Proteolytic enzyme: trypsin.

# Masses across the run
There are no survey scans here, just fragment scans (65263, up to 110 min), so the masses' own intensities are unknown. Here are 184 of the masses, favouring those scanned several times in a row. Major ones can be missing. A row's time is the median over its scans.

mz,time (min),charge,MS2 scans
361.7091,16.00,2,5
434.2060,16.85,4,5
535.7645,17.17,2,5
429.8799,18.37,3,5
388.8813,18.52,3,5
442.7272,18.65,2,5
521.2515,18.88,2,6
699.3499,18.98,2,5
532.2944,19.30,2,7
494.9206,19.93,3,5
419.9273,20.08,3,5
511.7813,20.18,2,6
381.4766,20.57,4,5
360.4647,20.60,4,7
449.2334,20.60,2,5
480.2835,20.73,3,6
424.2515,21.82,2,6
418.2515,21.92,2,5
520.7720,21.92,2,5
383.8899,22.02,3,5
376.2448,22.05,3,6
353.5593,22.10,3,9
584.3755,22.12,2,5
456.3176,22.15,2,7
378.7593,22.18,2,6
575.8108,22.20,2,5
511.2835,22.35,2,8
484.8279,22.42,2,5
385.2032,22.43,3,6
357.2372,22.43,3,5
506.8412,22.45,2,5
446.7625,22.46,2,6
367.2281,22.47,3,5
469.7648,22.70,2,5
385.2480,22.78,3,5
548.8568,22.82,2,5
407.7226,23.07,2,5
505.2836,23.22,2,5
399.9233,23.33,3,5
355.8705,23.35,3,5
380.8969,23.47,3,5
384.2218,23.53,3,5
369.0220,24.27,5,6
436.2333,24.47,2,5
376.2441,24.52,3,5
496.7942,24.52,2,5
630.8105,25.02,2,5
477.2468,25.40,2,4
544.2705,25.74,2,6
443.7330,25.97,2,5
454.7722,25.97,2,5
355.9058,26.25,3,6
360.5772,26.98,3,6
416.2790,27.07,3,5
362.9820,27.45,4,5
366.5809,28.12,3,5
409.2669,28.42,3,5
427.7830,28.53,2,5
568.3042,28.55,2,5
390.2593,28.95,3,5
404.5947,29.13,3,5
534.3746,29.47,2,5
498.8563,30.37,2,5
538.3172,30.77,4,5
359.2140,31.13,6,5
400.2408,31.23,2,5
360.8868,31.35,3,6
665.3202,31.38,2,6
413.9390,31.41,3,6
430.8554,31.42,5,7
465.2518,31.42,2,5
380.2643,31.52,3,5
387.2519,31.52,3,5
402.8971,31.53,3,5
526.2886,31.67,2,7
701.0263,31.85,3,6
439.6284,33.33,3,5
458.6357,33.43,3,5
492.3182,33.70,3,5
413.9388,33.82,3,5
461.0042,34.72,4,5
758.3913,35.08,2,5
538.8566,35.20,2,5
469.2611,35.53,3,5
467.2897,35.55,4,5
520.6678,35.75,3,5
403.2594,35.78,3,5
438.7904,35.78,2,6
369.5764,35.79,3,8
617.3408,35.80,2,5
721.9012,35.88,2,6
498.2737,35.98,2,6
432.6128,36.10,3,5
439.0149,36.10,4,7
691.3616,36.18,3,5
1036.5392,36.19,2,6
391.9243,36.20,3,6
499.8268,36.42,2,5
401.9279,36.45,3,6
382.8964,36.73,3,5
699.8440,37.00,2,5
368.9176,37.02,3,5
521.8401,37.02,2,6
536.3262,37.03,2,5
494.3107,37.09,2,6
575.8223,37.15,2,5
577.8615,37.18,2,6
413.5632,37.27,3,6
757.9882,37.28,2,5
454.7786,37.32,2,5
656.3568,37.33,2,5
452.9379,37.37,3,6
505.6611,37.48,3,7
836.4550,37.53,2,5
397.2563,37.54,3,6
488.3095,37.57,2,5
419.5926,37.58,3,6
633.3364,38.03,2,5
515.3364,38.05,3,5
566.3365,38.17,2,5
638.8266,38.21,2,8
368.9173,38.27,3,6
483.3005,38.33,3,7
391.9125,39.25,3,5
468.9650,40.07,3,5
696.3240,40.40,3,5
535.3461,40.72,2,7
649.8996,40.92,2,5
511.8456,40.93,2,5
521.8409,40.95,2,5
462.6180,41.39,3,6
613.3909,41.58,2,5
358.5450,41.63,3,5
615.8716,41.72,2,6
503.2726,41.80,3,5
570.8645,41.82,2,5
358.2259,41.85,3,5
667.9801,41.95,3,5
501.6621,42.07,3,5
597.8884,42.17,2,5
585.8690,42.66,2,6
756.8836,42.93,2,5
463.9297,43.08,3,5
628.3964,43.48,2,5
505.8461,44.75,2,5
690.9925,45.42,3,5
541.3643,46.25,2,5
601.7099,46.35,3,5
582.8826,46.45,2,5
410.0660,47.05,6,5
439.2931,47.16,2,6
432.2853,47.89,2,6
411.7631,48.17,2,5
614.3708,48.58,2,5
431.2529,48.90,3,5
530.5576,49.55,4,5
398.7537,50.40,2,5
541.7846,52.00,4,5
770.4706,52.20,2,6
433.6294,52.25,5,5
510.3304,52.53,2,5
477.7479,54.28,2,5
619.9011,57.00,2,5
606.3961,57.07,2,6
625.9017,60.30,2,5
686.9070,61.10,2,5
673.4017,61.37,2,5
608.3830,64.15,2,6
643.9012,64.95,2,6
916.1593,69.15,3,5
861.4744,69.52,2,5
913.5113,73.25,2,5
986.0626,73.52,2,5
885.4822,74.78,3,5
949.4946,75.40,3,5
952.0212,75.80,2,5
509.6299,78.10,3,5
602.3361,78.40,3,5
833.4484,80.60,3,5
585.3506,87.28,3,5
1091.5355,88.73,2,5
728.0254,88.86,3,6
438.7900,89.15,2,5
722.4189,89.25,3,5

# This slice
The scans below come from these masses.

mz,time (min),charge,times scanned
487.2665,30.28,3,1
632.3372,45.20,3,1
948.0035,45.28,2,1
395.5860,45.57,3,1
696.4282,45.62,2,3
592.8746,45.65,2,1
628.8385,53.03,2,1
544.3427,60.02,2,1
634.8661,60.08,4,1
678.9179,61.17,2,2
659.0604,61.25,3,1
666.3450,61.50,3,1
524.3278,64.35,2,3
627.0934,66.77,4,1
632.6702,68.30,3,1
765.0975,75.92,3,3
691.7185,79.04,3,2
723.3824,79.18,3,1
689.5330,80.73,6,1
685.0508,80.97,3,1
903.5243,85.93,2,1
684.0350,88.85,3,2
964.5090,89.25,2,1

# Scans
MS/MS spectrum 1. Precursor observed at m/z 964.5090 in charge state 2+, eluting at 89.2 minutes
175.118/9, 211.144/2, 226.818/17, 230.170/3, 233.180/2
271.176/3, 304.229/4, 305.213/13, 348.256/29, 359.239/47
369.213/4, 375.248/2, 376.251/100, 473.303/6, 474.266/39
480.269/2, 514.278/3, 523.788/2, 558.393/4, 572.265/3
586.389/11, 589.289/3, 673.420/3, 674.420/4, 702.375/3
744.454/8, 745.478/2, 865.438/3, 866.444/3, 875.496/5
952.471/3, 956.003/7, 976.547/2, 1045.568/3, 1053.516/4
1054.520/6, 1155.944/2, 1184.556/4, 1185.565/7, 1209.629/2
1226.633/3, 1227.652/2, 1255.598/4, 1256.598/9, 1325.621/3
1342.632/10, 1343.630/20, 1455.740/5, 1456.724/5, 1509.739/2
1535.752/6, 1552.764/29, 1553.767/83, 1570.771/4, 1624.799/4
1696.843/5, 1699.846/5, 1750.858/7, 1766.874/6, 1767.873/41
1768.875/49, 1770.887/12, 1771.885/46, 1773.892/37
Possible sequences: {"[TMTpro]-APISAMTSYIDDALR": "secure, 99%"}
Peak identities:
175.118/9 = y1, 211.144/2 = internal-PI, 226.818/17 = ?, 230.170/3 = ?, 233.180/2 = ?
271.176/3 = y2-NH3, 304.229/4 = ?, 305.213/13 = tag ion, 348.256/29 = a1, 359.239/47 = y3
369.213/4 = internal-PISA, 375.248/2 = ?, 376.251/100 = b1, 473.303/6 = b2, 474.266/39 = y4
480.269/2 = ?, 514.278/3 = ?, 523.788/2 = ?, 558.393/4 = a3, 572.265/3 = y5-NH3
586.389/11 = b3, 589.289/3 = y5, 673.420/3 = b4, 674.420/4 = ?, 702.375/3 = y6
744.454/8 = b5, 745.478/2 = ?, 865.438/3 = y7, 866.444/3 = y7 isotope, 875.496/5 = b6
952.471/3 = y8, 956.003/7 = precursor-NH3 2+, 976.547/2 = b7, 1045.568/3 = b8-H2O, 1053.516/4 = y9
1054.520/6 = ?, 1155.944/2 = ?, 1184.556/4 = y10, 1185.565/7 = ?, 1209.629/2 = ?
1226.633/3 = b9, 1227.652/2 = ?, 1255.598/4 = y11, 1256.598/9 = ?, 1325.621/3 = ?
1342.632/10 = y12, 1343.630/20 = ?, 1455.740/5 = ?, 1456.724/5 = ?, 1509.739/2 = ?
1535.752/6 = y14-NH3, 1552.764/29 = y14, 1553.767/83 = ?, 1570.771/4 = ?, 1624.799/4 = ?
1696.843/5 = ?, 1699.846/5 = ?, 1750.858/7 = ?, 1766.874/6 = ?, 1767.873/41 = ?
1768.875/49 = ?, 1770.887/12 = ?, 1771.885/46 = ?, 1773.892/37 = ?

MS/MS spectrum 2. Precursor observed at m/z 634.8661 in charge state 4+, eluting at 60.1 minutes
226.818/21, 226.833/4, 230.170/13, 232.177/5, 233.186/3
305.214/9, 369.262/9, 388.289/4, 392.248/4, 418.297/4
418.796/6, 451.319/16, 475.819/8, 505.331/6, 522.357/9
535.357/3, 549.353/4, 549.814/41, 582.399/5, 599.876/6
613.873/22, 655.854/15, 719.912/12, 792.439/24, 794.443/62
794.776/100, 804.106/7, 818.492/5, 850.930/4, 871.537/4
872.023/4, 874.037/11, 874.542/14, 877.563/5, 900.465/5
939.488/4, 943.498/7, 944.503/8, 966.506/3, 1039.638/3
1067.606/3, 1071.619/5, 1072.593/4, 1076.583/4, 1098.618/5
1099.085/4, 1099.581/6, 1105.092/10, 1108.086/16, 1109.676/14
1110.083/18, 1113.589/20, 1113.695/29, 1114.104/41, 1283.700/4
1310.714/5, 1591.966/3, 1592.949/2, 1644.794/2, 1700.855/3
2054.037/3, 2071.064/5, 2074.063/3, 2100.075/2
Possible sequences: {"[TMTpro]-K[TMTpro]VNFEPDSAFRGEK[TMTpro]": "secure, 99%"}
Peak identities:
226.818/21 = ?, 226.833/4 = ?, 230.170/13 = ?, 232.177/5 = ?, 233.186/3 = ?
305.214/9 = tag ion, 369.262/9 = b1 2+, 388.289/4 = ?, 392.248/4 = ?, 418.297/4 = ?
418.796/6 = b2 2+, 451.319/16 = y1, 475.819/8 = b3 2+, 505.331/6 = ?, 522.357/9 = ?
535.357/3 = ?, 549.353/4 = b4 2+, 549.814/41 = y7 2+, 582.399/5 = ?, 599.876/6 = ?
613.873/22 = b5 2+, 655.854/15 = y9 2+, 719.912/12 = b7 2+, 792.439/24 = ?, 794.443/62 = ?
794.776/100 = ?, 804.106/7 = ?, 818.492/5 = ?, 850.930/4 = y12 2+, 871.537/4 = ?
872.023/4 = ?, 874.037/11 = ?, 874.542/14 = ?, 877.563/5 = ?, 900.465/5 = y13 2+
939.488/4 = ?, 943.498/7 = ?, 944.503/8 = ?, 966.506/3 = ?, 1039.638/3 = ?
1067.606/3 = ?, 1071.619/5 = ?, 1072.593/4 = ?, 1076.583/4 = ?, 1098.618/5 = y7
1099.085/4 = ?, 1099.581/6 = ?, 1105.092/10 = ?, 1108.086/16 = ?, 1109.676/14 = ?
1110.083/18 = ?, 1113.589/20 = ?, 1113.695/29 = ?, 1114.104/41 = ?, 1283.700/4 = ?
1310.714/5 = ?, 1591.966/3 = ?, 1592.949/2 = ?, 1644.794/2 = ?, 1700.855/3 = y12
2054.037/3 = ?, 2071.064/5 = ?, 2074.063/3 = ?, 2100.075/2 = ?

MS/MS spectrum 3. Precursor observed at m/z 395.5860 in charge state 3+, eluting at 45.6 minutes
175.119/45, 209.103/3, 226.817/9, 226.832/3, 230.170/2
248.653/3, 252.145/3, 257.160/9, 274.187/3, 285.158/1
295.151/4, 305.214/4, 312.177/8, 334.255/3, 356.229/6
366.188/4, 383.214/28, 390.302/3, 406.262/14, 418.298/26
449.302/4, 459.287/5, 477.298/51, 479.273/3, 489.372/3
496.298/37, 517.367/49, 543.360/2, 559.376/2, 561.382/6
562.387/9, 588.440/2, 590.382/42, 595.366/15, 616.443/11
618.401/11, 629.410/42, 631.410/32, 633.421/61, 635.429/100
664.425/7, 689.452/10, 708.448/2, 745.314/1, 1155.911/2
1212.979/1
Possible sequences: {"[TMTpro]-TALVIAHR": "secure, 99%"}
Peak identities:
175.119/45 = y1, 209.103/3 = internal-AH, 226.817/9 = ?, 226.832/3 = ?, 230.170/2 = ?
248.653/3 = y4 2+, 252.145/3 = ?, 257.160/9 = ?, 274.187/3 = ?, 285.158/1 = ?
295.151/4 = y2-NH3, 305.214/4 = tag ion, 312.177/8 = y2, 334.255/3 = ?, 356.229/6 = ?
366.188/4 = y3-NH3, 383.214/28 = y3, 390.302/3 = ?, 406.262/14 = b1, 418.298/26 = ?
449.302/4 = a2, 459.287/5 = b2-H2O, 477.298/51 = b2, 479.273/3 = y4-NH3, 489.372/3 = ?
496.298/37 = y4, 517.367/49 = ?, 543.360/2 = ?, 559.376/2 = ?, 561.382/6 = ?
562.387/9 = a3, 588.440/2 = ?, 590.382/42 = b3, 595.366/15 = y5, 616.443/11 = ?
618.401/11 = ?, 629.410/42 = ?, 631.410/32 = ?, 633.421/61 = ?, 635.429/100 = ?
664.425/7 = ?, 689.452/10 = b4, 708.448/2 = y6, 745.314/1 = ?, 1155.911/2 = ?
1212.979/1 = ?

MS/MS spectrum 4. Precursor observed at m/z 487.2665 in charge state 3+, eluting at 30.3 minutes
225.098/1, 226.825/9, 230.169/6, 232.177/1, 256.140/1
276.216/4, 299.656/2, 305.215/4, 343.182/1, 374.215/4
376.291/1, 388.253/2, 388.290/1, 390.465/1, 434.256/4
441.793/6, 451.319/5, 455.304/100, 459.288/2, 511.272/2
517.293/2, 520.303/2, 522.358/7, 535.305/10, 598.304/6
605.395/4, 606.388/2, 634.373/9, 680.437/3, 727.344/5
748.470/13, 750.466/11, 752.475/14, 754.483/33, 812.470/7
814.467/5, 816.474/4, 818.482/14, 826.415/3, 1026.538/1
Possible sequences: {"[TMTpro]-ETVVESHAQR": "secure, 99%"}
Peak identities:
225.098/1 = ?, 226.825/9 = ?, 230.169/6 = ?, 232.177/1 = ?, 256.140/1 = y4 2+
276.216/4 = ?, 299.656/2 = y5 2+, 305.215/4 = tag ion, 343.182/1 = ?, 374.215/4 = y3
376.291/1 = ?, 388.253/2 = ?, 388.290/1 = ?, 390.465/1 = ?, 434.256/4 = b1
441.793/6 = ?, 451.319/5 = ?, 455.304/100 = ?, 459.288/2 = ?, 511.272/2 = y4
517.293/2 = b2-H2O, 520.303/2 = ?, 522.358/7 = ?, 535.305/10 = b2, 598.304/6 = y5
605.395/4 = ?, 606.388/2 = ?, 634.373/9 = b3, 680.437/3 = ?, 727.344/5 = y6
748.470/13 = ?, 750.466/11 = ?, 752.475/14 = ?, 754.483/33 = ?, 812.470/7 = ?
814.467/5 = ?, 816.474/4 = ?, 818.482/14 = ?, 826.415/3 = y7, 1026.538/1 = y9

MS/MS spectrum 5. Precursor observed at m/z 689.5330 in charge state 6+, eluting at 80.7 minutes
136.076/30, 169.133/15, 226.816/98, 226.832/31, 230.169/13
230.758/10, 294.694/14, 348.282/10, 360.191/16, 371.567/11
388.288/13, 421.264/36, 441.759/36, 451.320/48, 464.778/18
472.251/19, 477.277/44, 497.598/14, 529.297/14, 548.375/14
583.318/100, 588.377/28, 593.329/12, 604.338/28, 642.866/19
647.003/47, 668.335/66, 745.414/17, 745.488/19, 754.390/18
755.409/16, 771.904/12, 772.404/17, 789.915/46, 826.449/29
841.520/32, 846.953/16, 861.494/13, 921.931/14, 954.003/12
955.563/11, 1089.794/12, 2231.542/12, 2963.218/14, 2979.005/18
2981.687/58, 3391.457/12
Possible sequences: {"[TMTpro]-AIHAGQAPDPSTGAIMTPVYLTSTYVQESPGVHK[TMTpro]": "probable, 90%"}
Peak identities:
136.076/30 = imm(Y), 169.133/15 = ?, 226.816/98 = ?, 226.832/31 = ?, 230.169/13 = ?
230.758/10 = ?, 294.694/14 = y2 2+, 348.282/10 = ?, 360.191/16 = internal-PVY, 371.567/11 = ?
388.288/13 = ?, 421.264/36 = y5 2+, 441.759/36 = b6 2+, 451.320/48 = y1, 464.778/18 = y6 2+
472.251/19 = ?, 477.277/44 = b7 2+, 497.598/14 = ?, 529.297/14 = y7 2+, 548.375/14 = ?
583.318/100 = b9 2+, 588.377/28 = y2, 593.329/12 = y8 2+, 604.338/28 = ?, 642.866/19 = y9 2+
647.003/47 = ?, 668.335/66 = ?, 745.414/17 = ?, 745.488/19 = ?, 754.390/18 = b13 2+
755.409/16 = ?, 771.904/12 = ?, 772.404/17 = ?, 789.915/46 = b14 2+, 826.449/29 = ?
841.520/32 = y5, 846.953/16 = ?, 861.494/13 = ?, 921.931/14 = ?, 954.003/12 = ?
955.563/11 = ?, 1089.794/12 = ?, 2231.542/12 = ?, 2963.218/14 = ?, 2979.005/18 = ?
2981.687/58 = ?, 3391.457/12 = ?

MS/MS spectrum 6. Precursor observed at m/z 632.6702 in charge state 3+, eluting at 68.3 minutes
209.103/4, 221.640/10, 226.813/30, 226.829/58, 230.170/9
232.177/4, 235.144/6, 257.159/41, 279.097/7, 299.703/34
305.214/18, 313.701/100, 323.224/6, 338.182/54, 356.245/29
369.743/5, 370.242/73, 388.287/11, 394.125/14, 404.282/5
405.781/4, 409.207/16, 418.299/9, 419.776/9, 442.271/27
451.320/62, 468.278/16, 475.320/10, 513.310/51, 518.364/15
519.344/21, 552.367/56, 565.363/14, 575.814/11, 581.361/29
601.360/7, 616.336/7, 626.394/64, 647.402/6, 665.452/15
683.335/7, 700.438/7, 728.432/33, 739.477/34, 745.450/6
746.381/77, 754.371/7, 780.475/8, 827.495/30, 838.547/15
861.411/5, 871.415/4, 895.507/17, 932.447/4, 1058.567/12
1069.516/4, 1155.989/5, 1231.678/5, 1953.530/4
Possible sequences: {"[TMTpro]-YIFVHADPPVDYR": "secure, 99%"}
Peak identities:
209.103/4 = ?, 221.640/10 = ?, 226.813/30 = ?, 226.829/58 = ?, 230.170/9 = ?
232.177/4 = ?, 235.144/6 = ?, 257.159/41 = ?, 279.097/7 = ?, 299.703/34 = ?
305.214/18 = tag ion, 313.701/100 = ?, 323.224/6 = ?, 338.182/54 = y2, 356.245/29 = ?
369.743/5 = ?, 370.242/73 = ?, 388.287/11 = ?, 394.125/14 = ?, 404.282/5 = ?
405.781/4 = ?, 409.207/16 = internal-DPPV, 418.299/9 = ?, 419.776/9 = ?, 442.271/27 = ?
451.320/62 = ?, 468.278/16 = b1, 475.320/10 = ?, 513.310/51 = ?, 518.364/15 = ?
519.344/21 = ?, 552.367/56 = ?, 565.363/14 = ?, 575.814/11 = b7 2+, 581.361/29 = b2
601.360/7 = ?, 616.336/7 = ?, 626.394/64 = ?, 647.402/6 = ?, 665.452/15 = ?
683.335/7 = ?, 700.438/7 = a3, 728.432/33 = b3, 739.477/34 = ?, 745.450/6 = ?
746.381/77 = y6, 754.371/7 = ?, 780.475/8 = ?, 827.495/30 = b4, 838.547/15 = ?
861.411/5 = y7, 871.415/4 = ?, 895.507/17 = ?, 932.447/4 = y8, 1058.567/12 = ?
1069.516/4 = ?, 1155.989/5 = ?, 1231.678/5 = ?, 1953.530/4 = ?
Probably co-isolated: [TMTpro]-HALIVYDDLTK[TMTpro], charge 3, m/z 632.71; its peaks: y1 451.32, b2 513.31, y2 552.37, b3 626.39, y3 665.45, b4 739.48, y4 780.48, b5 838.55, y5 895.51, y6 1058.57

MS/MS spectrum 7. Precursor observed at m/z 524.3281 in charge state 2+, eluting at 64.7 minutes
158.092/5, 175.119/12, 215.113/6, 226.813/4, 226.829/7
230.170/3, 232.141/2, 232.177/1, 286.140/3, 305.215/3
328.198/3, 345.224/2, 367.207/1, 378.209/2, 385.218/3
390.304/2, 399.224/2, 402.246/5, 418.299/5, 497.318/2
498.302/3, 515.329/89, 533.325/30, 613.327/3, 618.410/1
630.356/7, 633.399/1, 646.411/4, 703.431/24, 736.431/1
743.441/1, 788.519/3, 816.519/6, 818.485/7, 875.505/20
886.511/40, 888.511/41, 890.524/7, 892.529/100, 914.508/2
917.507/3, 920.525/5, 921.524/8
Possible sequences: {"[TMTpro]-IDLGLGR": "favoured, 65%", "[TMTpro]-IDIGIGR": "outside chance, 35%"}
I/L variants: identical fragment masses.
Peak identities for the leading candidate:
158.092/5 = y1-NH3, 175.119/12 = y1, 215.113/6 = y2-NH3, 226.813/4 = ?, 226.829/7 = ?
230.170/3 = ?, 232.141/2 = y2, 232.177/1 = ?, 286.140/3 = internal-DLG, 305.215/3 = tag ion
328.198/3 = y3-NH3, 345.224/2 = y3, 367.207/1 = ?, 378.209/2 = ?, 385.218/3 = y4-NH3
390.304/2 = a1, 399.224/2 = internal-DLGL, 402.246/5 = y4, 418.299/5 = b1, 497.318/2 = ?
498.302/3 = y5-NH3, 515.329/89 = y5, 533.325/30 = b2, 613.327/3 = y6-NH3, 618.410/1 = a3
630.356/7 = y6, 633.399/1 = ?, 646.411/4 = b3, 703.431/24 = b4, 736.431/1 = ?
743.441/1 = ?, 788.519/3 = a5, 816.519/6 = b5, 818.485/7 = ?, 875.505/20 = ?
886.511/40 = ?, 888.511/41 = ?, 890.524/7 = ?, 892.529/100 = ?, 914.508/2 = ?
917.507/3 = ?, 920.525/5 = ?, 921.524/8 = ?

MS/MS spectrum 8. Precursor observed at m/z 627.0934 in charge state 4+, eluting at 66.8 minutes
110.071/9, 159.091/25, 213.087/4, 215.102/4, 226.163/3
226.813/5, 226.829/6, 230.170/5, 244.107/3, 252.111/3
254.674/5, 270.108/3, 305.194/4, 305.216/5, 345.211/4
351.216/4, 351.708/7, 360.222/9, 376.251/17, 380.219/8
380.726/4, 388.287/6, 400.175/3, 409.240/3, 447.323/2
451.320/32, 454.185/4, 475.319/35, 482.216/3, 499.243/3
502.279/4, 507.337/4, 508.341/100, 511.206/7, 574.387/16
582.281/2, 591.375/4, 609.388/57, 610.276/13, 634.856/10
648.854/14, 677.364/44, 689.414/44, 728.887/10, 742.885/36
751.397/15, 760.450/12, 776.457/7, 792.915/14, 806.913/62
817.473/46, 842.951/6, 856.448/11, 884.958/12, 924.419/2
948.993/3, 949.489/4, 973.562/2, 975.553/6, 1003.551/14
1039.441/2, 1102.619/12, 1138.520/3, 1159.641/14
Possible sequences: {"[TMTpro]-AVVDAGWVGHGMQVGQTGK[TMTpro]": "secure, 99%"}
Peak identities:
110.071/9 = imm(H), 159.091/25 = imm(W), 213.087/4 = ?, 215.102/4 = internal-VD, 226.163/3 = y1 2+
226.813/5 = ?, 226.829/6 = ?, 230.170/5 = ?, 244.107/3 = internal-GW, 252.111/3 = internal-GHG
254.674/5 = y2 2+, 270.108/3 = ?, 305.194/4 = y3 2+, 305.216/5 = tag ion, 345.211/4 = ?
351.216/4 = ?, 351.708/7 = ?, 360.222/9 = y4-H2O 2+, 376.251/17 = b1, 380.219/8 = ?
380.726/4 = ?, 388.287/6 = ?, 400.175/3 = ?, 409.240/3 = ?, 447.323/2 = a2
451.320/32 = y1, 454.185/4 = internal-HGMQ, 475.319/35 = b2, 482.216/3 = ?, 499.243/3 = ?
502.279/4 = ?, 507.337/4 = ?, 508.341/100 = y2, 511.206/7 = ?, 574.387/16 = b3
582.281/2 = ?, 591.375/4 = y3-H2O, 609.388/57 = y3, 610.276/13 = ?, 634.856/10 = ?
648.854/14 = b10 2+, 677.364/44 = b11 2+, 689.414/44 = b4, 728.887/10 = ?, 742.885/36 = b12 2+
751.397/15 = ?, 760.450/12 = b5, 776.457/7 = y5-H2O, 792.915/14 = ?, 806.913/62 = b13 2+
817.473/46 = b6, 842.951/6 = ?, 856.448/11 = b14 2+, 884.958/12 = b15 2+, 924.419/2 = ?
948.993/3 = b16 2+, 949.489/4 = b16 2+ isotope, 973.562/2 = ?, 975.553/6 = a7, 1003.551/14 = b7
1039.441/2 = ?, 1102.619/12 = b8, 1138.520/3 = ?, 1159.641/14 = b9

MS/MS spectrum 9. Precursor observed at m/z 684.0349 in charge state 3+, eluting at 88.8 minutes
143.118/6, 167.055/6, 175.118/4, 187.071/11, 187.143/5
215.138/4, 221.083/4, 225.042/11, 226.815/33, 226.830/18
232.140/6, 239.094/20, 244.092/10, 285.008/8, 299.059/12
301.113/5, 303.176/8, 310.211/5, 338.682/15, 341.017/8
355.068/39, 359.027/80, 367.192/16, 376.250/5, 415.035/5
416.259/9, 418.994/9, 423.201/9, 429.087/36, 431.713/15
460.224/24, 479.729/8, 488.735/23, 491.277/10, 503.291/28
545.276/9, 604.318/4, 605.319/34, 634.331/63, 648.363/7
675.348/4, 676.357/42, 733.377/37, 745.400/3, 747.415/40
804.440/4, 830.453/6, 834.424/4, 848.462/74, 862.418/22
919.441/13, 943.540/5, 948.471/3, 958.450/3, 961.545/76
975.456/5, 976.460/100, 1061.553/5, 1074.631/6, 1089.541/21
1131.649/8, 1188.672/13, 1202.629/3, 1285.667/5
Possible sequences: {"[TMTpro]-ADNAGEGGILTLMSLAGR": "secure, 99%"}
Peak identities:
143.118/6 = ?, 167.055/6 = ?, 175.118/4 = y1, 187.071/11 = internal-GE, 187.143/5 = internal-LT-CO
215.138/4 = internal-LT, 221.083/4 = ?, 225.042/11 = ?, 226.815/33 = ?, 226.830/18 = ?
232.140/6 = y2, 239.094/20 = ?, 244.092/10 = internal-GEG, 285.008/8 = ?, 299.059/12 = ?
301.113/5 = internal-DNA, 303.176/8 = y3, 310.211/5 = ?, 338.682/15 = ?, 341.017/8 = ?
355.068/39 = ?, 359.027/80 = ?, 367.192/16 = ?, 376.250/5 = b1, 415.035/5 = ?
416.259/9 = y4, 418.994/9 = ?, 423.201/9 = ?, 429.087/36 = ?, 431.713/15 = ?
460.224/24 = ?, 479.729/8 = ?, 488.735/23 = ?, 491.277/10 = b2, 503.291/28 = y5
545.276/9 = ?, 604.318/4 = ?, 605.319/34 = b3, 634.331/63 = y6, 648.363/7 = a4
675.348/4 = ?, 676.357/42 = b4, 733.377/37 = b5, 745.400/3 = ?, 747.415/40 = y7
804.440/4 = ?, 830.453/6 = y8-H2O, 834.424/4 = a6, 848.462/74 = y8, 862.418/22 = b6
919.441/13 = b7, 943.540/5 = y9-H2O, 948.471/3 = a8, 958.450/3 = b8-H2O, 961.545/76 = y9
975.456/5 = ?, 976.460/100 = b8, 1061.553/5 = a9, 1074.631/6 = y10, 1089.541/21 = b9
1131.649/8 = y11, 1188.672/13 = y12, 1202.629/3 = b10, 1285.667/5 = b11-H2O

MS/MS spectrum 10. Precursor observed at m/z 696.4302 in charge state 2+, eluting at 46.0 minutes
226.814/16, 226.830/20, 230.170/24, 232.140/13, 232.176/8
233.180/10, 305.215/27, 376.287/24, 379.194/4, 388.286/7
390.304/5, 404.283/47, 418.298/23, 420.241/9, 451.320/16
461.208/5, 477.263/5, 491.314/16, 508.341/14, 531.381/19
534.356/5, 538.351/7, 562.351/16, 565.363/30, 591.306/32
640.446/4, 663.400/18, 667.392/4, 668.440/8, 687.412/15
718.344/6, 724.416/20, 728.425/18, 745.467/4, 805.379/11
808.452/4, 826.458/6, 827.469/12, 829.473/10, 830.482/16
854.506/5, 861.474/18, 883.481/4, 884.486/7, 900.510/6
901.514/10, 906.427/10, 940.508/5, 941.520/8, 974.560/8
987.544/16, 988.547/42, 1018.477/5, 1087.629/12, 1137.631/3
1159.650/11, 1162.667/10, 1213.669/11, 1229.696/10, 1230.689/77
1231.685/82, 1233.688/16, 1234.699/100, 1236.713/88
Possible sequences: {"[TMTpro]-LLHGESK[TMTpro]": "probable, 90%"}
Peak identities:
226.814/16 = ?, 226.830/20 = ?, 230.170/24 = ?, 232.140/13 = ?, 232.176/8 = ?
233.180/10 = ?, 305.215/27 = tag ion, 376.287/24 = ?, 379.194/4 = ?, 388.286/7 = ?
390.304/5 = a1, 404.283/47 = ?, 418.298/23 = b1, 420.241/9 = ?, 451.320/16 = y1
461.208/5 = ?, 477.263/5 = ?, 491.314/16 = ?, 508.341/14 = ?, 531.381/19 = b2
534.356/5 = ?, 538.351/7 = y2, 562.351/16 = ?, 565.363/30 = ?, 591.306/32 = ?
640.446/4 = a3, 663.400/18 = ?, 667.392/4 = y3, 668.440/8 = b3, 687.412/15 = ?
718.344/6 = ?, 724.416/20 = y4, 728.425/18 = ?, 745.467/4 = ?, 805.379/11 = ?
808.452/4 = ?, 826.458/6 = ?, 827.469/12 = ?, 829.473/10 = ?, 830.482/16 = ?
854.506/5 = b5, 861.474/18 = y5, 883.481/4 = ?, 884.486/7 = ?, 900.510/6 = ?
901.514/10 = ?, 906.427/10 = ?, 940.508/5 = ?, 941.520/8 = ?, 974.560/8 = y6
987.544/16 = ?, 988.547/42 = ?, 1018.477/5 = ?, 1087.629/12 = ?, 1137.631/3 = ?
1159.650/11 = ?, 1162.667/10 = ?, 1213.669/11 = ?, 1229.696/10 = ?, 1230.689/77 = ?
1231.685/82 = ?, 1233.688/16 = ?, 1234.699/100 = ?, 1236.713/88 = ?
Probably co-isolated: [TMTpro]-VSATYGGK[TMTpro], charge 2, m/z 695.91; its peaks: b2 491.31, y2 508.34, b3 562.35, y3 565.36, b4 663.40, y4 728.43, b5 826.46, y5 829.47, b6 883.48, y6 900.51, b7 940.51, y7 987.54

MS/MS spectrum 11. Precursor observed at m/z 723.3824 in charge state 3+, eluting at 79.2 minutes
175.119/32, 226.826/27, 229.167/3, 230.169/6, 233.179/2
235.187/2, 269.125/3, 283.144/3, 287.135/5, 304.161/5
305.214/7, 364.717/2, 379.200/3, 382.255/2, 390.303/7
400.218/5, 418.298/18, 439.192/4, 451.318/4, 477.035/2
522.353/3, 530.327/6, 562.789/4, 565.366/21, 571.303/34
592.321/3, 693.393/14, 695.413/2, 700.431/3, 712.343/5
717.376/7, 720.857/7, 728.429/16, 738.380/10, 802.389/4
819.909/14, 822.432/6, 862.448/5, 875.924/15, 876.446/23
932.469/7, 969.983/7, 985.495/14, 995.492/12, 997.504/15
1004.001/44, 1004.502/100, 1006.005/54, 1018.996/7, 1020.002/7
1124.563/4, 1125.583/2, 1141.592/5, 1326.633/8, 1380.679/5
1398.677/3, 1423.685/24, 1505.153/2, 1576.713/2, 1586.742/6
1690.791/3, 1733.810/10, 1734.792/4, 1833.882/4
Possible sequences: {"[TMTpro]-IFYPSDRYEYLLER": "probable, 85%", "[TMTpro]-IFYPSDRYEYLIER": "outside chance, 15%"}
I/L variants: identical fragment masses.
Peak identities for the leading candidate:
175.119/32 = y1, 226.826/27 = ?, 229.167/3 = ?, 230.169/6 = ?, 233.179/2 = ?
235.187/2 = ?, 269.125/3 = ?, 283.144/3 = ?, 287.135/5 = y2-NH3, 304.161/5 = y2
305.214/7 = tag ion, 364.717/2 = ?, 379.200/3 = ?, 382.255/2 = ?, 390.303/7 = a1
400.218/5 = y3-NH3, 418.298/18 = b1, 439.192/4 = ?, 451.318/4 = ?, 477.035/2 = ?
522.353/3 = ?, 530.327/6 = y4, 562.789/4 = y8-NH3 2+, 565.366/21 = b2, 571.303/34 = y8 2+
592.321/3 = b7 2+, 693.393/14 = y5, 695.413/2 = ?, 700.431/3 = a3, 712.343/5 = y11-NH3 2+
717.376/7 = precursor-H2O 3+, 720.857/7 = y11 2+, 728.429/16 = b3, 738.380/10 = b9 2+, 802.389/4 = y12 2+
819.909/14 = b10 2+, 822.432/6 = y6, 862.448/5 = ?, 875.924/15 = y13 2+, 876.446/23 = b11 2+
932.469/7 = ?, 969.983/7 = ?, 985.495/14 = y7, 995.492/12 = ?, 997.504/15 = b13 2+
1004.001/44 = ?, 1004.502/100 = ?, 1006.005/54 = ?, 1018.996/7 = ?, 1020.002/7 = ?
1124.563/4 = y8-NH3, 1125.583/2 = ?, 1141.592/5 = y8, 1326.633/8 = y10-NH3, 1380.679/5 = ?
1398.677/3 = ?, 1423.685/24 = y11-NH3, 1505.153/2 = ?, 1576.713/2 = ?, 1586.742/6 = y12-NH3
1690.791/3 = ?, 1733.810/10 = y13-NH3, 1734.792/4 = ?, 1833.882/4 = ?

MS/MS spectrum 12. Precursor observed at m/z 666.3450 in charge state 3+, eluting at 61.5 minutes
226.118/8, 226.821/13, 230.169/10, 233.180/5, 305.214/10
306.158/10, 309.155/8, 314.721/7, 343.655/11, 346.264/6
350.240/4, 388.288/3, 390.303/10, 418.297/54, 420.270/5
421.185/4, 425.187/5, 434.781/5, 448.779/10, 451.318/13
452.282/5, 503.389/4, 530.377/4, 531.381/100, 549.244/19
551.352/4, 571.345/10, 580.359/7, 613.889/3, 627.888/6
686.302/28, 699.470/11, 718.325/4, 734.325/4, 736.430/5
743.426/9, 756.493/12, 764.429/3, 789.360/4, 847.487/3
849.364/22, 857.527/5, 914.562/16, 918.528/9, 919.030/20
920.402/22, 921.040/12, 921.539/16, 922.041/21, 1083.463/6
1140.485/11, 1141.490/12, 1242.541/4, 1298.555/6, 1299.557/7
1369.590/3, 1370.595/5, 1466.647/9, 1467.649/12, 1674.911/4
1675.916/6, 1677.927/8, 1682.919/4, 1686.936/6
Possible sequences: {"[TMTpro]-LIPAGTGYAYHQDRM": "secure, 99%"}
Peak identities:
226.118/8 = internal-PAG, 226.821/13 = ?, 230.169/10 = ?, 233.180/5 = ?, 305.214/10 = tag ion
306.158/10 = y2, 309.155/8 = ?, 314.721/7 = ?, 343.655/11 = y5 2+, 346.264/6 = ?
350.240/4 = ?, 388.288/3 = ?, 390.303/10 = a1, 418.297/54 = b1, 420.270/5 = ?
421.185/4 = y3, 425.187/5 = y6 2+, 434.781/5 = ?, 448.779/10 = ?, 451.318/13 = ?
452.282/5 = ?, 503.389/4 = a2, 530.377/4 = ?, 531.381/100 = b2, 549.244/19 = y4
551.352/4 = ?, 571.345/10 = ?, 580.359/7 = ?, 613.889/3 = ?, 627.888/6 = ?
686.302/28 = y5, 699.470/11 = b4, 718.325/4 = ?, 734.325/4 = ?, 736.430/5 = ?
743.426/9 = ?, 756.493/12 = b5, 764.429/3 = ?, 789.360/4 = ?, 847.487/3 = ?
849.364/22 = y6, 857.527/5 = ?, 914.562/16 = b7, 918.528/9 = ?, 919.030/20 = ?
920.402/22 = y7, 921.040/12 = ?, 921.539/16 = ?, 922.041/21 = ?, 1083.463/6 = y8
1140.485/11 = y9, 1141.490/12 = y9 isotope, 1242.541/4 = ?, 1298.555/6 = y11, 1299.557/7 = y11 isotope
1369.590/3 = y12, 1370.595/5 = y12 isotope, 1466.647/9 = y13, 1467.649/12 = y13 isotope, 1674.911/4 = ?
1675.916/6 = ?, 1677.927/8 = ?, 1682.919/4 = ?, 1686.936/6 = ?

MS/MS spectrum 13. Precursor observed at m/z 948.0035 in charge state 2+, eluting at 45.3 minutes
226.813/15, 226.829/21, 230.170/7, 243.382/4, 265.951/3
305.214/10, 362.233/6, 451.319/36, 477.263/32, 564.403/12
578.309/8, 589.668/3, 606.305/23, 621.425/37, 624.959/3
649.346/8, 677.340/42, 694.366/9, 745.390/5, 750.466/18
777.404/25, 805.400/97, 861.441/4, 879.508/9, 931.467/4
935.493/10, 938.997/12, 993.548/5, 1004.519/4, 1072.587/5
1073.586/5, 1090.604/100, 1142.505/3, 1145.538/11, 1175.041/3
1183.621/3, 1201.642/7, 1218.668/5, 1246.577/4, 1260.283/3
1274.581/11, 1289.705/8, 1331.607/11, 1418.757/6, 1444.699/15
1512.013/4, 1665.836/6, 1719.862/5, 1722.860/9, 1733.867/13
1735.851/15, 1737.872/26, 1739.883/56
Possible sequences: {"[TMTpro]-GDEAQPNEEGLK[TMTpro]": "secure, 99%"}
Peak identities:
226.813/15 = ?, 226.829/21 = ?, 230.170/7 = ?, 243.382/4 = ?, 265.951/3 = ?
305.214/10 = tag ion, 362.233/6 = b1, 451.319/36 = y1, 477.263/32 = b2, 564.403/12 = y2
578.309/8 = a3, 589.668/3 = ?, 606.305/23 = b3, 621.425/37 = y3, 624.959/3 = ?
649.346/8 = a4, 677.340/42 = b4, 694.366/9 = ?, 745.390/5 = ?, 750.466/18 = y4
777.404/25 = a5, 805.400/97 = b5, 861.441/4 = ?, 879.508/9 = y5, 931.467/4 = ?
935.493/10 = ?, 938.997/12 = precursor-H2O 2+, 993.548/5 = y6, 1004.519/4 = ?, 1072.587/5 = y7-H2O
1073.586/5 = y7-NH3, 1090.604/100 = y7, 1142.505/3 = ?, 1145.538/11 = b8, 1175.041/3 = ?
1183.621/3 = ?, 1201.642/7 = y8-NH3, 1218.668/5 = y8, 1246.577/4 = ?, 1260.283/3 = ?
1274.581/11 = b9, 1289.705/8 = y9, 1331.607/11 = b10, 1418.757/6 = ?, 1444.699/15 = ?
1512.013/4 = ?, 1665.836/6 = ?, 1719.862/5 = ?, 1722.860/9 = ?, 1733.867/13 = ?
1735.851/15 = ?, 1737.872/26 = ?, 1739.883/56 = ?

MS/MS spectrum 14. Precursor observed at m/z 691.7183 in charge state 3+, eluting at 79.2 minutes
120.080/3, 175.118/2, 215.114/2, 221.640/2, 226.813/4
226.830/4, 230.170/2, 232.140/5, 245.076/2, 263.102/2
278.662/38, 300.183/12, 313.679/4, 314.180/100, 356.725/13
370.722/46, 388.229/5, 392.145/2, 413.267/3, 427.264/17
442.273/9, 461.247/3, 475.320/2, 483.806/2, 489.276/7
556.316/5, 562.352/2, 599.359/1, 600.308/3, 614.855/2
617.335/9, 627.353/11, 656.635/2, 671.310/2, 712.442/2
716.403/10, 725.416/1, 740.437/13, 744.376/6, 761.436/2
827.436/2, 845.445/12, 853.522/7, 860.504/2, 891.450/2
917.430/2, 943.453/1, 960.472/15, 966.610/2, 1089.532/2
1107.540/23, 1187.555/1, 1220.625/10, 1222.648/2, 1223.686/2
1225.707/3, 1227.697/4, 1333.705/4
Possible sequences: {"[TMTpro]-HNALLIFDEVQTGVGR": "secure, 99%"}
Peak identities:
120.080/3 = imm(F), 175.118/2 = y1, 215.114/2 = y2-NH3, 221.640/2 = b1 2+, 226.813/4 = ?
226.830/4 = ?, 230.170/2 = ?, 232.140/5 = y2, 245.076/2 = internal-DE, 263.102/2 = internal-FD
278.662/38 = b2 2+, 300.183/12 = ?, 313.679/4 = ?, 314.180/100 = b3 2+, 356.725/13 = ?
370.722/46 = b4 2+, 388.229/5 = y4, 392.145/2 = internal-FDE, 413.267/3 = ?, 427.264/17 = b5 2+
442.273/9 = b1, 461.247/3 = ?, 475.320/2 = ?, 483.806/2 = b6 2+, 489.276/7 = y5
556.316/5 = b2, 562.352/2 = ?, 599.359/1 = a3, 600.308/3 = y6-NH3, 614.855/2 = b8 2+
617.335/9 = y6, 627.353/11 = b3, 656.635/2 = ?, 671.310/2 = ?, 712.442/2 = a4
716.403/10 = y7, 725.416/1 = ?, 740.437/13 = b4, 744.376/6 = ?, 761.436/2 = ?
827.436/2 = y8-H2O, 845.445/12 = y8, 853.522/7 = b5, 860.504/2 = ?, 891.450/2 = ?
917.430/2 = ?, 943.453/1 = y9-NH3, 960.472/15 = y9, 966.610/2 = b6, 1089.532/2 = y10-H2O
1107.540/23 = y10, 1187.555/1 = ?, 1220.625/10 = y11, 1222.648/2 = ?, 1223.686/2 = ?
1225.707/3 = ?, 1227.697/4 = ?, 1333.705/4 = y12

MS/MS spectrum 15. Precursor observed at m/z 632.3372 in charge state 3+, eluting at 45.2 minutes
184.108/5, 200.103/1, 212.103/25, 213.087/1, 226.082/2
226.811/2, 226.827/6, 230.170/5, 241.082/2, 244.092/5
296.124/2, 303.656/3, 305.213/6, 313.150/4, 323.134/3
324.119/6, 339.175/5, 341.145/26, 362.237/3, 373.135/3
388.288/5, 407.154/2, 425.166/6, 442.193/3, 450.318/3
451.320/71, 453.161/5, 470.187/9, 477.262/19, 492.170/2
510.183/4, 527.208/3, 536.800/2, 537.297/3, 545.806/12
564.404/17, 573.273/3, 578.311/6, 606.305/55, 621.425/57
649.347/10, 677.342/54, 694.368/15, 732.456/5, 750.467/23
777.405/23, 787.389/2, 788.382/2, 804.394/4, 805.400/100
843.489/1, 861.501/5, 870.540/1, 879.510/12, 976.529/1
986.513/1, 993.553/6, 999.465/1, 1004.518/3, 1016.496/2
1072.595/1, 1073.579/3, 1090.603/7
The same neutral mass as scan 13, at another charge and at about the same time. Shared peaks include that scan's b5, y1, y2, y3, y4, y5, y6 and y7.
Possible sequences: {"[TMTpro]-GDEAQPNEEGLK[TMTpro]": "secure, 99%"}
Peak identities:
184.108/5 = internal-PN-CO, 200.103/1 = internal-AQ, 212.103/25 = internal-PN, 213.087/1 = ?, 226.082/2 = internal-NE-H2O
226.811/2 = ?, 226.827/6 = ?, 230.170/5 = ?, 241.082/2 = ?, 244.092/5 = internal-NE
296.124/2 = ?, 303.656/3 = ?, 305.213/6 = tag ion, 313.150/4 = ?, 323.134/3 = internal-PNE-H2O
324.119/6 = ?, 339.175/5 = ?, 341.145/26 = internal-PNE, 362.237/3 = b1, 373.135/3 = internal-NEE
388.288/5 = ?, 407.154/2 = ?, 425.166/6 = ?, 442.193/3 = ?, 450.318/3 = ?
451.320/71 = y1, 453.161/5 = ?, 470.187/9 = internal-PNEE, 477.262/19 = b2, 492.170/2 = ?
510.183/4 = ?, 527.208/3 = internal-PNEEG, 536.800/2 = y7-H2O 2+, 537.297/3 = y7-NH3 2+, 545.806/12 = y7 2+
564.404/17 = y2, 573.273/3 = ?, 578.311/6 = a3, 606.305/55 = b3, 621.425/57 = y3
649.347/10 = a4, 677.342/54 = b4, 694.368/15 = ?, 732.456/5 = y4-H2O, 750.467/23 = y4
777.405/23 = a5, 787.389/2 = b5-H2O, 788.382/2 = ?, 804.394/4 = ?, 805.400/100 = b5
843.489/1 = ?, 861.501/5 = y5-H2O, 870.540/1 = ?, 879.510/12 = y5, 976.529/1 = y6-NH3
986.513/1 = ?, 993.553/6 = y6, 999.465/1 = b7-NH3, 1004.518/3 = ?, 1016.496/2 = b7
1072.595/1 = y7-H2O, 1073.579/3 = y7-NH3, 1090.603/7 = y7

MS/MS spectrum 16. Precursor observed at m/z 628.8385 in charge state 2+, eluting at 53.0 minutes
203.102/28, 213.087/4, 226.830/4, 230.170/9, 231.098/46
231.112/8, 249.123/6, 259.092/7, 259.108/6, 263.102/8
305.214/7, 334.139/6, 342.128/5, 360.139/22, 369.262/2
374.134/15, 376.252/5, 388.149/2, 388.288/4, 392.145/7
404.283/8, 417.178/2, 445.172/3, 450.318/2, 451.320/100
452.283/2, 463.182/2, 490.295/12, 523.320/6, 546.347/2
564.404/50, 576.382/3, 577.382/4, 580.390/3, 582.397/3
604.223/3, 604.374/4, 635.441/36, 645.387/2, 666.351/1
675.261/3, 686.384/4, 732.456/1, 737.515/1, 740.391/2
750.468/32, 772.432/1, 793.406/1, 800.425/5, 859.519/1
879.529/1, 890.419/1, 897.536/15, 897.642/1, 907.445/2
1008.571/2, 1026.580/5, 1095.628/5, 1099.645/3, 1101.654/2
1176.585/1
Possible sequences: none found

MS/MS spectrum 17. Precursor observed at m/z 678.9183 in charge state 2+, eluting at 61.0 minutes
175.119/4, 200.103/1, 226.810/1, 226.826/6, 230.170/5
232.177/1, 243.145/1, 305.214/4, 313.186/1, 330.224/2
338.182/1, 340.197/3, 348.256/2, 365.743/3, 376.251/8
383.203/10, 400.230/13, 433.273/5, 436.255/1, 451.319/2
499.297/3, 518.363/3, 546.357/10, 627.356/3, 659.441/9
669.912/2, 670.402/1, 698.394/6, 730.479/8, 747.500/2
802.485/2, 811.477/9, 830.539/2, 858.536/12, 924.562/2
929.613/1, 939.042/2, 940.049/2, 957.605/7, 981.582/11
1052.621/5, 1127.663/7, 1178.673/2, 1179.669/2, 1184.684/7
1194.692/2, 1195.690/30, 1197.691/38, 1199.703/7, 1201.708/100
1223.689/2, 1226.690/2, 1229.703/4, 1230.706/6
Possible sequences: {"[TMTpro]-AGILAQVPAGR": "secure, 99%"}
Peak identities:
175.119/4 = y1, 200.103/1 = ?, 226.810/1 = ?, 226.826/6 = ?, 230.170/5 = ?
232.177/1 = ?, 243.145/1 = ?, 305.214/4 = tag ion, 313.186/1 = internal-LAQ, 330.224/2 = ?
338.182/1 = ?, 340.197/3 = ?, 348.256/2 = a1, 365.743/3 = ?, 376.251/8 = b1
383.203/10 = y4-NH3, 400.230/13 = y4, 433.273/5 = b2, 436.255/1 = ?, 451.319/2 = ?
499.297/3 = y5, 518.363/3 = a3, 546.357/10 = b3, 627.356/3 = y6, 659.441/9 = b4
669.912/2 = precursor-H2O 2+, 670.402/1 = precursor-NH3 2+, 698.394/6 = y7, 730.479/8 = b5, 747.500/2 = ?
802.485/2 = ?, 811.477/9 = y8, 830.539/2 = a6, 858.536/12 = b6, 924.562/2 = y9
929.613/1 = a7, 939.042/2 = ?, 940.049/2 = ?, 957.605/7 = b7, 981.582/11 = y10
1052.621/5 = ?, 1127.663/7 = ?, 1178.673/2 = ?, 1179.669/2 = ?, 1184.684/7 = ?
1194.692/2 = ?, 1195.690/30 = ?, 1197.691/38 = ?, 1199.703/7 = ?, 1201.708/100 = ?
1223.689/2 = ?, 1226.690/2 = ?, 1229.703/4 = ?, 1230.706/6 = ?

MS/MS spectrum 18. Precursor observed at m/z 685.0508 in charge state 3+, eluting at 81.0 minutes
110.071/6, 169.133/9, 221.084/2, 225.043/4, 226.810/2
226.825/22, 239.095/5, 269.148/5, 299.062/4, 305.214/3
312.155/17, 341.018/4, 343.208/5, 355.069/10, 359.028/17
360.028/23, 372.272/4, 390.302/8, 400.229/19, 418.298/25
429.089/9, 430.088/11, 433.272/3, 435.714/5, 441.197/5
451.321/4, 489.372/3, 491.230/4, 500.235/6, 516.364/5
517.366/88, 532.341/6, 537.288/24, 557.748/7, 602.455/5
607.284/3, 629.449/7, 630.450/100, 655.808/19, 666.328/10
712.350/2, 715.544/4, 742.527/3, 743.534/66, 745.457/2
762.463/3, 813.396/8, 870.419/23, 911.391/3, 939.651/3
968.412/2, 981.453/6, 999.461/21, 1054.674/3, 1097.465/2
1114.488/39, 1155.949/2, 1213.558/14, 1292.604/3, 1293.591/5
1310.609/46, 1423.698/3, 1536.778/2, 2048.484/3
Possible sequences: {"[TMTpro]-LVILPVDQ[Deamidated]GFEHGPAR": "secure, 99%"}
Peak identities:
110.071/6 = imm(H), 169.133/9 = ?, 221.084/2 = ?, 225.043/4 = ?, 226.810/2 = ?
226.825/22 = ?, 239.095/5 = ?, 269.148/5 = y5 2+, 299.062/4 = ?, 305.214/3 = tag ion
312.155/17 = internal-PVD, 341.018/4 = ?, 343.208/5 = y3, 355.069/10 = ?, 359.028/17 = ?
360.028/23 = ?, 372.272/4 = ?, 390.302/8 = a1, 400.229/19 = y4, 418.298/25 = b1
429.089/9 = ?, 430.088/11 = ?, 433.272/3 = ?, 435.714/5 = y8 2+, 441.197/5 = internal-PVDQ[Deamidated]
451.321/4 = ?, 489.372/3 = a2, 491.230/4 = y9-H2O 2+, 500.235/6 = y9 2+, 516.364/5 = ?
517.366/88 = b2, 532.341/6 = ?, 537.288/24 = y5, 557.748/7 = y10 2+, 602.455/5 = a3
607.284/3 = y11 2+, 629.449/7 = ?, 630.450/100 = b3, 655.808/19 = y12 2+, 666.328/10 = y6
712.350/2 = y13 2+, 715.544/4 = ?, 742.527/3 = ?, 743.534/66 = b4, 745.457/2 = ?
762.463/3 = ?, 813.396/8 = y7, 870.419/23 = y8, 911.391/3 = ?, 939.651/3 = b6
968.412/2 = ?, 981.453/6 = y9-H2O, 999.461/21 = y9, 1054.674/3 = b7, 1097.465/2 = y10-NH3
1114.488/39 = y10, 1155.949/2 = ?, 1213.558/14 = y11, 1292.604/3 = y12-H2O, 1293.591/5 = y12-NH3
1310.609/46 = y12, 1423.698/3 = y13, 1536.778/2 = y14, 2048.484/3 = ?

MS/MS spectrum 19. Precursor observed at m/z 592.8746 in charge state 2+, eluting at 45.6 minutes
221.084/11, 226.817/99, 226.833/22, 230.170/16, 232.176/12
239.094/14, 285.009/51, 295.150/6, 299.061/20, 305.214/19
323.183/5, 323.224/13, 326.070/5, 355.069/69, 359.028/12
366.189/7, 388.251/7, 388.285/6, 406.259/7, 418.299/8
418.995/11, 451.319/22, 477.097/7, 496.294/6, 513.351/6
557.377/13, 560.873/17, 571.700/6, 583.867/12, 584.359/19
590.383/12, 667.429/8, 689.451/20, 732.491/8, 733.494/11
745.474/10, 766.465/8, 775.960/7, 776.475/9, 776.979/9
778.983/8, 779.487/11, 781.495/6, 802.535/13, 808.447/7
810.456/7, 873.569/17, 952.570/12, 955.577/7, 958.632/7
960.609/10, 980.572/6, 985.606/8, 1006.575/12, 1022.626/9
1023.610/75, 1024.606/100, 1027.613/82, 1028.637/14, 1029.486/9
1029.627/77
The same neutral mass as scan 3, in a different charge state and at about the same time. Recurring here: scan 3's b1, b3, b4 and y4.
Possible sequences: {"[TMTpro]-TALVIAHR": "probable, 90%"}
Peak identities:
221.084/11 = ?, 226.817/99 = ?, 226.833/22 = ?, 230.170/16 = ?, 232.176/12 = ?
239.094/14 = ?, 285.009/51 = ?, 295.150/6 = y2-NH3, 299.061/20 = ?, 305.214/19 = tag ion
323.183/5 = ?, 323.224/13 = ?, 326.070/5 = ?, 355.069/69 = ?, 359.028/12 = ?
366.189/7 = y3-NH3, 388.251/7 = ?, 388.285/6 = ?, 406.259/7 = b1, 418.299/8 = ?
418.995/11 = ?, 451.319/22 = ?, 477.097/7 = ?, 496.294/6 = y4, 513.351/6 = ?
557.377/13 = ?, 560.873/17 = ?, 571.700/6 = ?, 583.867/12 = precursor-H2O 2+, 584.359/19 = precursor-NH3 2+
590.383/12 = b3, 667.429/8 = ?, 689.451/20 = b4, 732.491/8 = ?, 733.494/11 = ?
745.474/10 = ?, 766.465/8 = ?, 775.960/7 = ?, 776.475/9 = ?, 776.979/9 = ?
778.983/8 = ?, 779.487/11 = y7, 781.495/6 = ?, 802.535/13 = b5, 808.447/7 = ?
810.456/7 = ?, 873.569/17 = b6, 952.570/12 = ?, 955.577/7 = ?, 958.632/7 = ?
960.609/10 = ?, 980.572/6 = ?, 985.606/8 = ?, 1006.575/12 = ?, 1022.626/9 = ?
1023.610/75 = ?, 1024.606/100 = ?, 1027.613/82 = ?, 1028.637/14 = ?, 1029.486/9 = ?
1029.627/77 = ?

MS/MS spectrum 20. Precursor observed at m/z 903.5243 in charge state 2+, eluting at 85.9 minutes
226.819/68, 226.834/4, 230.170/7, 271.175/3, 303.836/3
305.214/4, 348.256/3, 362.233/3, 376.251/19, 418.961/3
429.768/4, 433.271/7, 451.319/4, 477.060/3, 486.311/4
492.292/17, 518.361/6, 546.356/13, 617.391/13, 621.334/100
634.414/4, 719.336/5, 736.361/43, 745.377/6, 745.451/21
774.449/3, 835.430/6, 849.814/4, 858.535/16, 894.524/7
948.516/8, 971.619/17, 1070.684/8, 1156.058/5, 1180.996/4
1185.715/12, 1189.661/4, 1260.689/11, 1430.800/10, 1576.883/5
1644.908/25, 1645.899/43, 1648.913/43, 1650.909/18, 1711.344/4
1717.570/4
Possible sequences: {"[TMTpro]-AGIAQILVN[Deamidated]EGFIR": "secure, 99%"}
Peak identities:
226.819/68 = ?, 226.834/4 = ?, 230.170/7 = ?, 271.175/3 = y2-NH3, 303.836/3 = ?
305.214/4 = tag ion, 348.256/3 = a1, 362.233/3 = ?, 376.251/19 = b1, 418.961/3 = ?
429.768/4 = ?, 433.271/7 = b2, 451.319/4 = ?, 477.060/3 = ?, 486.311/4 = ?
492.292/17 = y4, 518.361/6 = a3, 546.356/13 = b3, 617.391/13 = b4, 621.334/100 = y5
634.414/4 = ?, 719.336/5 = y6-NH3, 736.361/43 = y6, 745.377/6 = ?, 745.451/21 = b5
774.449/3 = ?, 835.430/6 = y7, 849.814/4 = ?, 858.535/16 = b6, 894.524/7 = precursor-H2O 2+
948.516/8 = y8, 971.619/17 = b7, 1070.684/8 = b8, 1156.058/5 = ?, 1180.996/4 = ?
1185.715/12 = b9, 1189.661/4 = y10, 1260.689/11 = y11, 1430.800/10 = y13, 1576.883/5 = ?
1644.908/25 = ?, 1645.899/43 = ?, 1648.913/43 = ?, 1650.909/18 = ?, 1711.344/4 = ?
1717.570/4 = ?

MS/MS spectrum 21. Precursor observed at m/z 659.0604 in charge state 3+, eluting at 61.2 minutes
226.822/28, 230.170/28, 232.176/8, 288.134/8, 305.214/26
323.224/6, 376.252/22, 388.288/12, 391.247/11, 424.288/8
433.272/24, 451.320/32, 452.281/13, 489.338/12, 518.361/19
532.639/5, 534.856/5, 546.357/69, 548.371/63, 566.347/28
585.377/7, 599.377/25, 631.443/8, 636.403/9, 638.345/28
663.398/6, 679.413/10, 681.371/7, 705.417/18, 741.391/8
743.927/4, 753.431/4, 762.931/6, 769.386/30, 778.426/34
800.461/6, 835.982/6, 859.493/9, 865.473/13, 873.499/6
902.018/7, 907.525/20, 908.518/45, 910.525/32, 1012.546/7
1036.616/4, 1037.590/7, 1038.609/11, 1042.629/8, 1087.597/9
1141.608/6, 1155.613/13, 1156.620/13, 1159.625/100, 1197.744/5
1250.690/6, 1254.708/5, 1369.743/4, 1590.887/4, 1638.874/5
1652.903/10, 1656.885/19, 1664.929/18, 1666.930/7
Possible sequences: {"[TMTpro]-ALFK[TMTpro]EPN[Deamidated]DK[TMTpro]": "secure, 99%"}
Peak identities:
226.822/28 = ?, 230.170/28 = ?, 232.176/8 = ?, 288.134/8 = ?, 305.214/26 = tag ion
323.224/6 = ?, 376.252/22 = b1, 388.288/12 = ?, 391.247/11 = ?, 424.288/8 = ?
433.272/24 = ?, 451.320/32 = y1, 452.281/13 = ?, 489.338/12 = b2, 518.361/19 = ?
532.639/5 = ?, 534.856/5 = b4 2+, 546.357/69 = ?, 548.371/63 = ?, 566.347/28 = y2
585.377/7 = ?, 599.377/25 = b5 2+, 631.443/8 = ?, 636.403/9 = b3, 638.345/28 = ?
663.398/6 = ?, 679.413/10 = ?, 681.371/7 = y3, 705.417/18 = b7 2+, 741.391/8 = ?
743.927/4 = y7 2+, 753.431/4 = ?, 762.931/6 = b8 2+, 769.386/30 = ?, 778.426/34 = y4
800.461/6 = y8 2+, 835.982/6 = ?, 859.493/9 = ?, 865.473/13 = ?, 873.499/6 = ?
902.018/7 = ?, 907.525/20 = ?, 908.518/45 = ?, 910.525/32 = ?, 1012.546/7 = ?
1036.616/4 = ?, 1037.590/7 = ?, 1038.609/11 = ?, 1042.629/8 = ?, 1087.597/9 = ?
1141.608/6 = ?, 1155.613/13 = ?, 1156.620/13 = ?, 1159.625/100 = ?, 1197.744/5 = b5
1250.690/6 = ?, 1254.708/5 = ?, 1369.743/4 = ?, 1590.887/4 = ?, 1638.874/5 = ?
1652.903/10 = ?, 1656.885/19 = ?, 1664.929/18 = ?, 1666.930/7 = ?

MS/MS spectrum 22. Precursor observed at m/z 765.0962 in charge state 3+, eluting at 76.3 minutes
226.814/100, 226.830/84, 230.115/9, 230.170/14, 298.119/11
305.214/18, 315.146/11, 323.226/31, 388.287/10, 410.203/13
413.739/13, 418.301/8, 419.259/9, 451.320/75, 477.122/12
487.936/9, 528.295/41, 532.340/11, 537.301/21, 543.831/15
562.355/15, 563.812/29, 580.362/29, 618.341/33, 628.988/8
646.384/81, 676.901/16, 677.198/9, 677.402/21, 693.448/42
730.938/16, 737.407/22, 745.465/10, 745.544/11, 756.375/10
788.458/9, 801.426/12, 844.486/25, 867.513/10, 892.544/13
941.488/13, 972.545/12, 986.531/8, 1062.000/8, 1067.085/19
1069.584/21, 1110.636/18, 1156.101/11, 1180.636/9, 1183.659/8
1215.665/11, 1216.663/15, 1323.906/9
Possible sequences: {"[TMTpro]-NINPTQTAAWQALQ[Deamidated]K[TMTpro]": "secure, 99%"}
Peak identities:
226.814/100 = ?, 226.830/84 = ?, 230.115/9 = ?, 230.170/14 = ?, 298.119/11 = ?
305.214/18 = tag ion, 315.146/11 = ?, 323.226/31 = ?, 388.287/10 = ?, 410.203/13 = ?
413.739/13 = ?, 418.301/8 = ?, 419.259/9 = b1, 451.320/75 = y1, 477.122/12 = ?
487.936/9 = ?, 528.295/41 = ?, 532.340/11 = b2, 537.301/21 = ?, 543.831/15 = ?
562.355/15 = y2-H2O, 563.812/29 = ?, 580.362/29 = y2, 618.341/33 = ?, 628.988/8 = ?
646.384/81 = b3, 676.901/16 = ?, 677.198/9 = ?, 677.402/21 = ?, 693.448/42 = y3
730.938/16 = ?, 737.407/22 = ?, 745.465/10 = ?, 745.544/11 = ?, 756.375/10 = ?
788.458/9 = ?, 801.426/12 = ?, 844.486/25 = b5, 867.513/10 = ?, 892.544/13 = y5
941.488/13 = ?, 972.545/12 = b6, 986.531/8 = ?, 1062.000/8 = ?, 1067.085/19 = ?
1069.584/21 = ?, 1110.636/18 = ?, 1156.101/11 = ?, 1180.636/9 = ?, 1183.659/8 = ?
1215.665/11 = b9, 1216.663/15 = b9 isotope, 1323.906/9 = ?

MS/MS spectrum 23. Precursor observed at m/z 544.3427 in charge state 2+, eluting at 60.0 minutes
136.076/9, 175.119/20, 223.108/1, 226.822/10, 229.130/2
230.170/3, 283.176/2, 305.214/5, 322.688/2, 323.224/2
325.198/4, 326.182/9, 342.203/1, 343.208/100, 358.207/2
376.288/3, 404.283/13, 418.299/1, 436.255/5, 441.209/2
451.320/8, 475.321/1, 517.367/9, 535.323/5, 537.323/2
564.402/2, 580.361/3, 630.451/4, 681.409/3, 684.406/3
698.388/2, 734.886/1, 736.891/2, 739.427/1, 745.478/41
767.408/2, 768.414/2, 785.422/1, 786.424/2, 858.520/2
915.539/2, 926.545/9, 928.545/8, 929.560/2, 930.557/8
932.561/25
Possible sequences: {"[TMTpro]-VLLDPAR": "probable, 90%"}
Peak identities:
136.076/9 = ?, 175.119/20 = y1, 223.108/1 = ?, 226.822/10 = ?, 229.130/2 = y2-NH3
230.170/3 = ?, 283.176/2 = ?, 305.214/5 = tag ion, 322.688/2 = ?, 323.224/2 = ?
325.198/4 = y3-H2O, 326.182/9 = y3-NH3, 342.203/1 = internal-LLD, 343.208/100 = y3, 358.207/2 = ?
376.288/3 = a1, 404.283/13 = b1, 418.299/1 = ?, 436.255/5 = ?, 441.209/2 = y4-NH3
451.320/8 = ?, 475.321/1 = ?, 517.367/9 = b2, 535.323/5 = ?, 537.323/2 = ?
564.402/2 = ?, 580.361/3 = ?, 630.451/4 = b3, 681.409/3 = ?, 684.406/3 = y6
698.388/2 = ?, 734.886/1 = ?, 736.891/2 = ?, 739.427/1 = ?, 745.478/41 = b4
767.408/2 = ?, 768.414/2 = ?, 785.422/1 = ?, 786.424/2 = ?, 858.520/2 = ?
915.539/2 = ?, 926.545/9 = ?, 928.545/8 = ?, 929.560/2 = ?, 930.557/8 = ?
932.561/25 = ?

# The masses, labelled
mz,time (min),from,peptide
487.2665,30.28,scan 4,[TMTpro]-ETVVESHAQR
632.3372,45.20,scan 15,[TMTpro]-GDEAQPNEEGLK[TMTpro]
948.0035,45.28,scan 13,[TMTpro]-GDEAQPNEEGLK[TMTpro]
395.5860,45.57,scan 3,[TMTpro]-TALVIAHR
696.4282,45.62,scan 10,[TMTpro]-LLHGESK[TMTpro]
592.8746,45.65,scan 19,[TMTpro]-TALVIAHR
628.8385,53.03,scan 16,unlabelled
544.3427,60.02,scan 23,[TMTpro]-VLLDPAR
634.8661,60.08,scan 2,[TMTpro]-K[TMTpro]VNFEPDSAFRGEK[TMTpro]
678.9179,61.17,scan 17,[TMTpro]-AGILAQVPAGR
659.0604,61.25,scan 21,[TMTpro]-ALFK[TMTpro]EPN[Deamidated]DK[TMTpro]
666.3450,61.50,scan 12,[TMTpro]-LIPAGTGYAYHQDRM
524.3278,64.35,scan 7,[TMTpro]-IDLGLGR (I or L uncertain)
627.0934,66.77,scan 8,[TMTpro]-AVVDAGWVGHGMQVGQTGK[TMTpro]
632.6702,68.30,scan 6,[TMTpro]-YIFVHADPPVDYR
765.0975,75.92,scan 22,[TMTpro]-NINPTQTAAWQALQ[Deamidated]K[TMTpro]
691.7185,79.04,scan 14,[TMTpro]-HNALLIFDEVQTGVGR
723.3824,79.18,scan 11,[TMTpro]-IFYPSDRYEYLLER
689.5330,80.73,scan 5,[TMTpro]-AIHAGQAPDPSTGAIMTPVYLTSTYVQESPGVHK[TMTpro]
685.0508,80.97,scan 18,[TMTpro]-LVILPVDQ[Deamidated]GFEHGPAR
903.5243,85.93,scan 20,[TMTpro]-AGIAQILVN[Deamidated]EGFIR
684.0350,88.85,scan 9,[TMTpro]-ADNAGEGGILTLMSLAGR
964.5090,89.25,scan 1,[TMTpro]-APISAMTSYIDDALR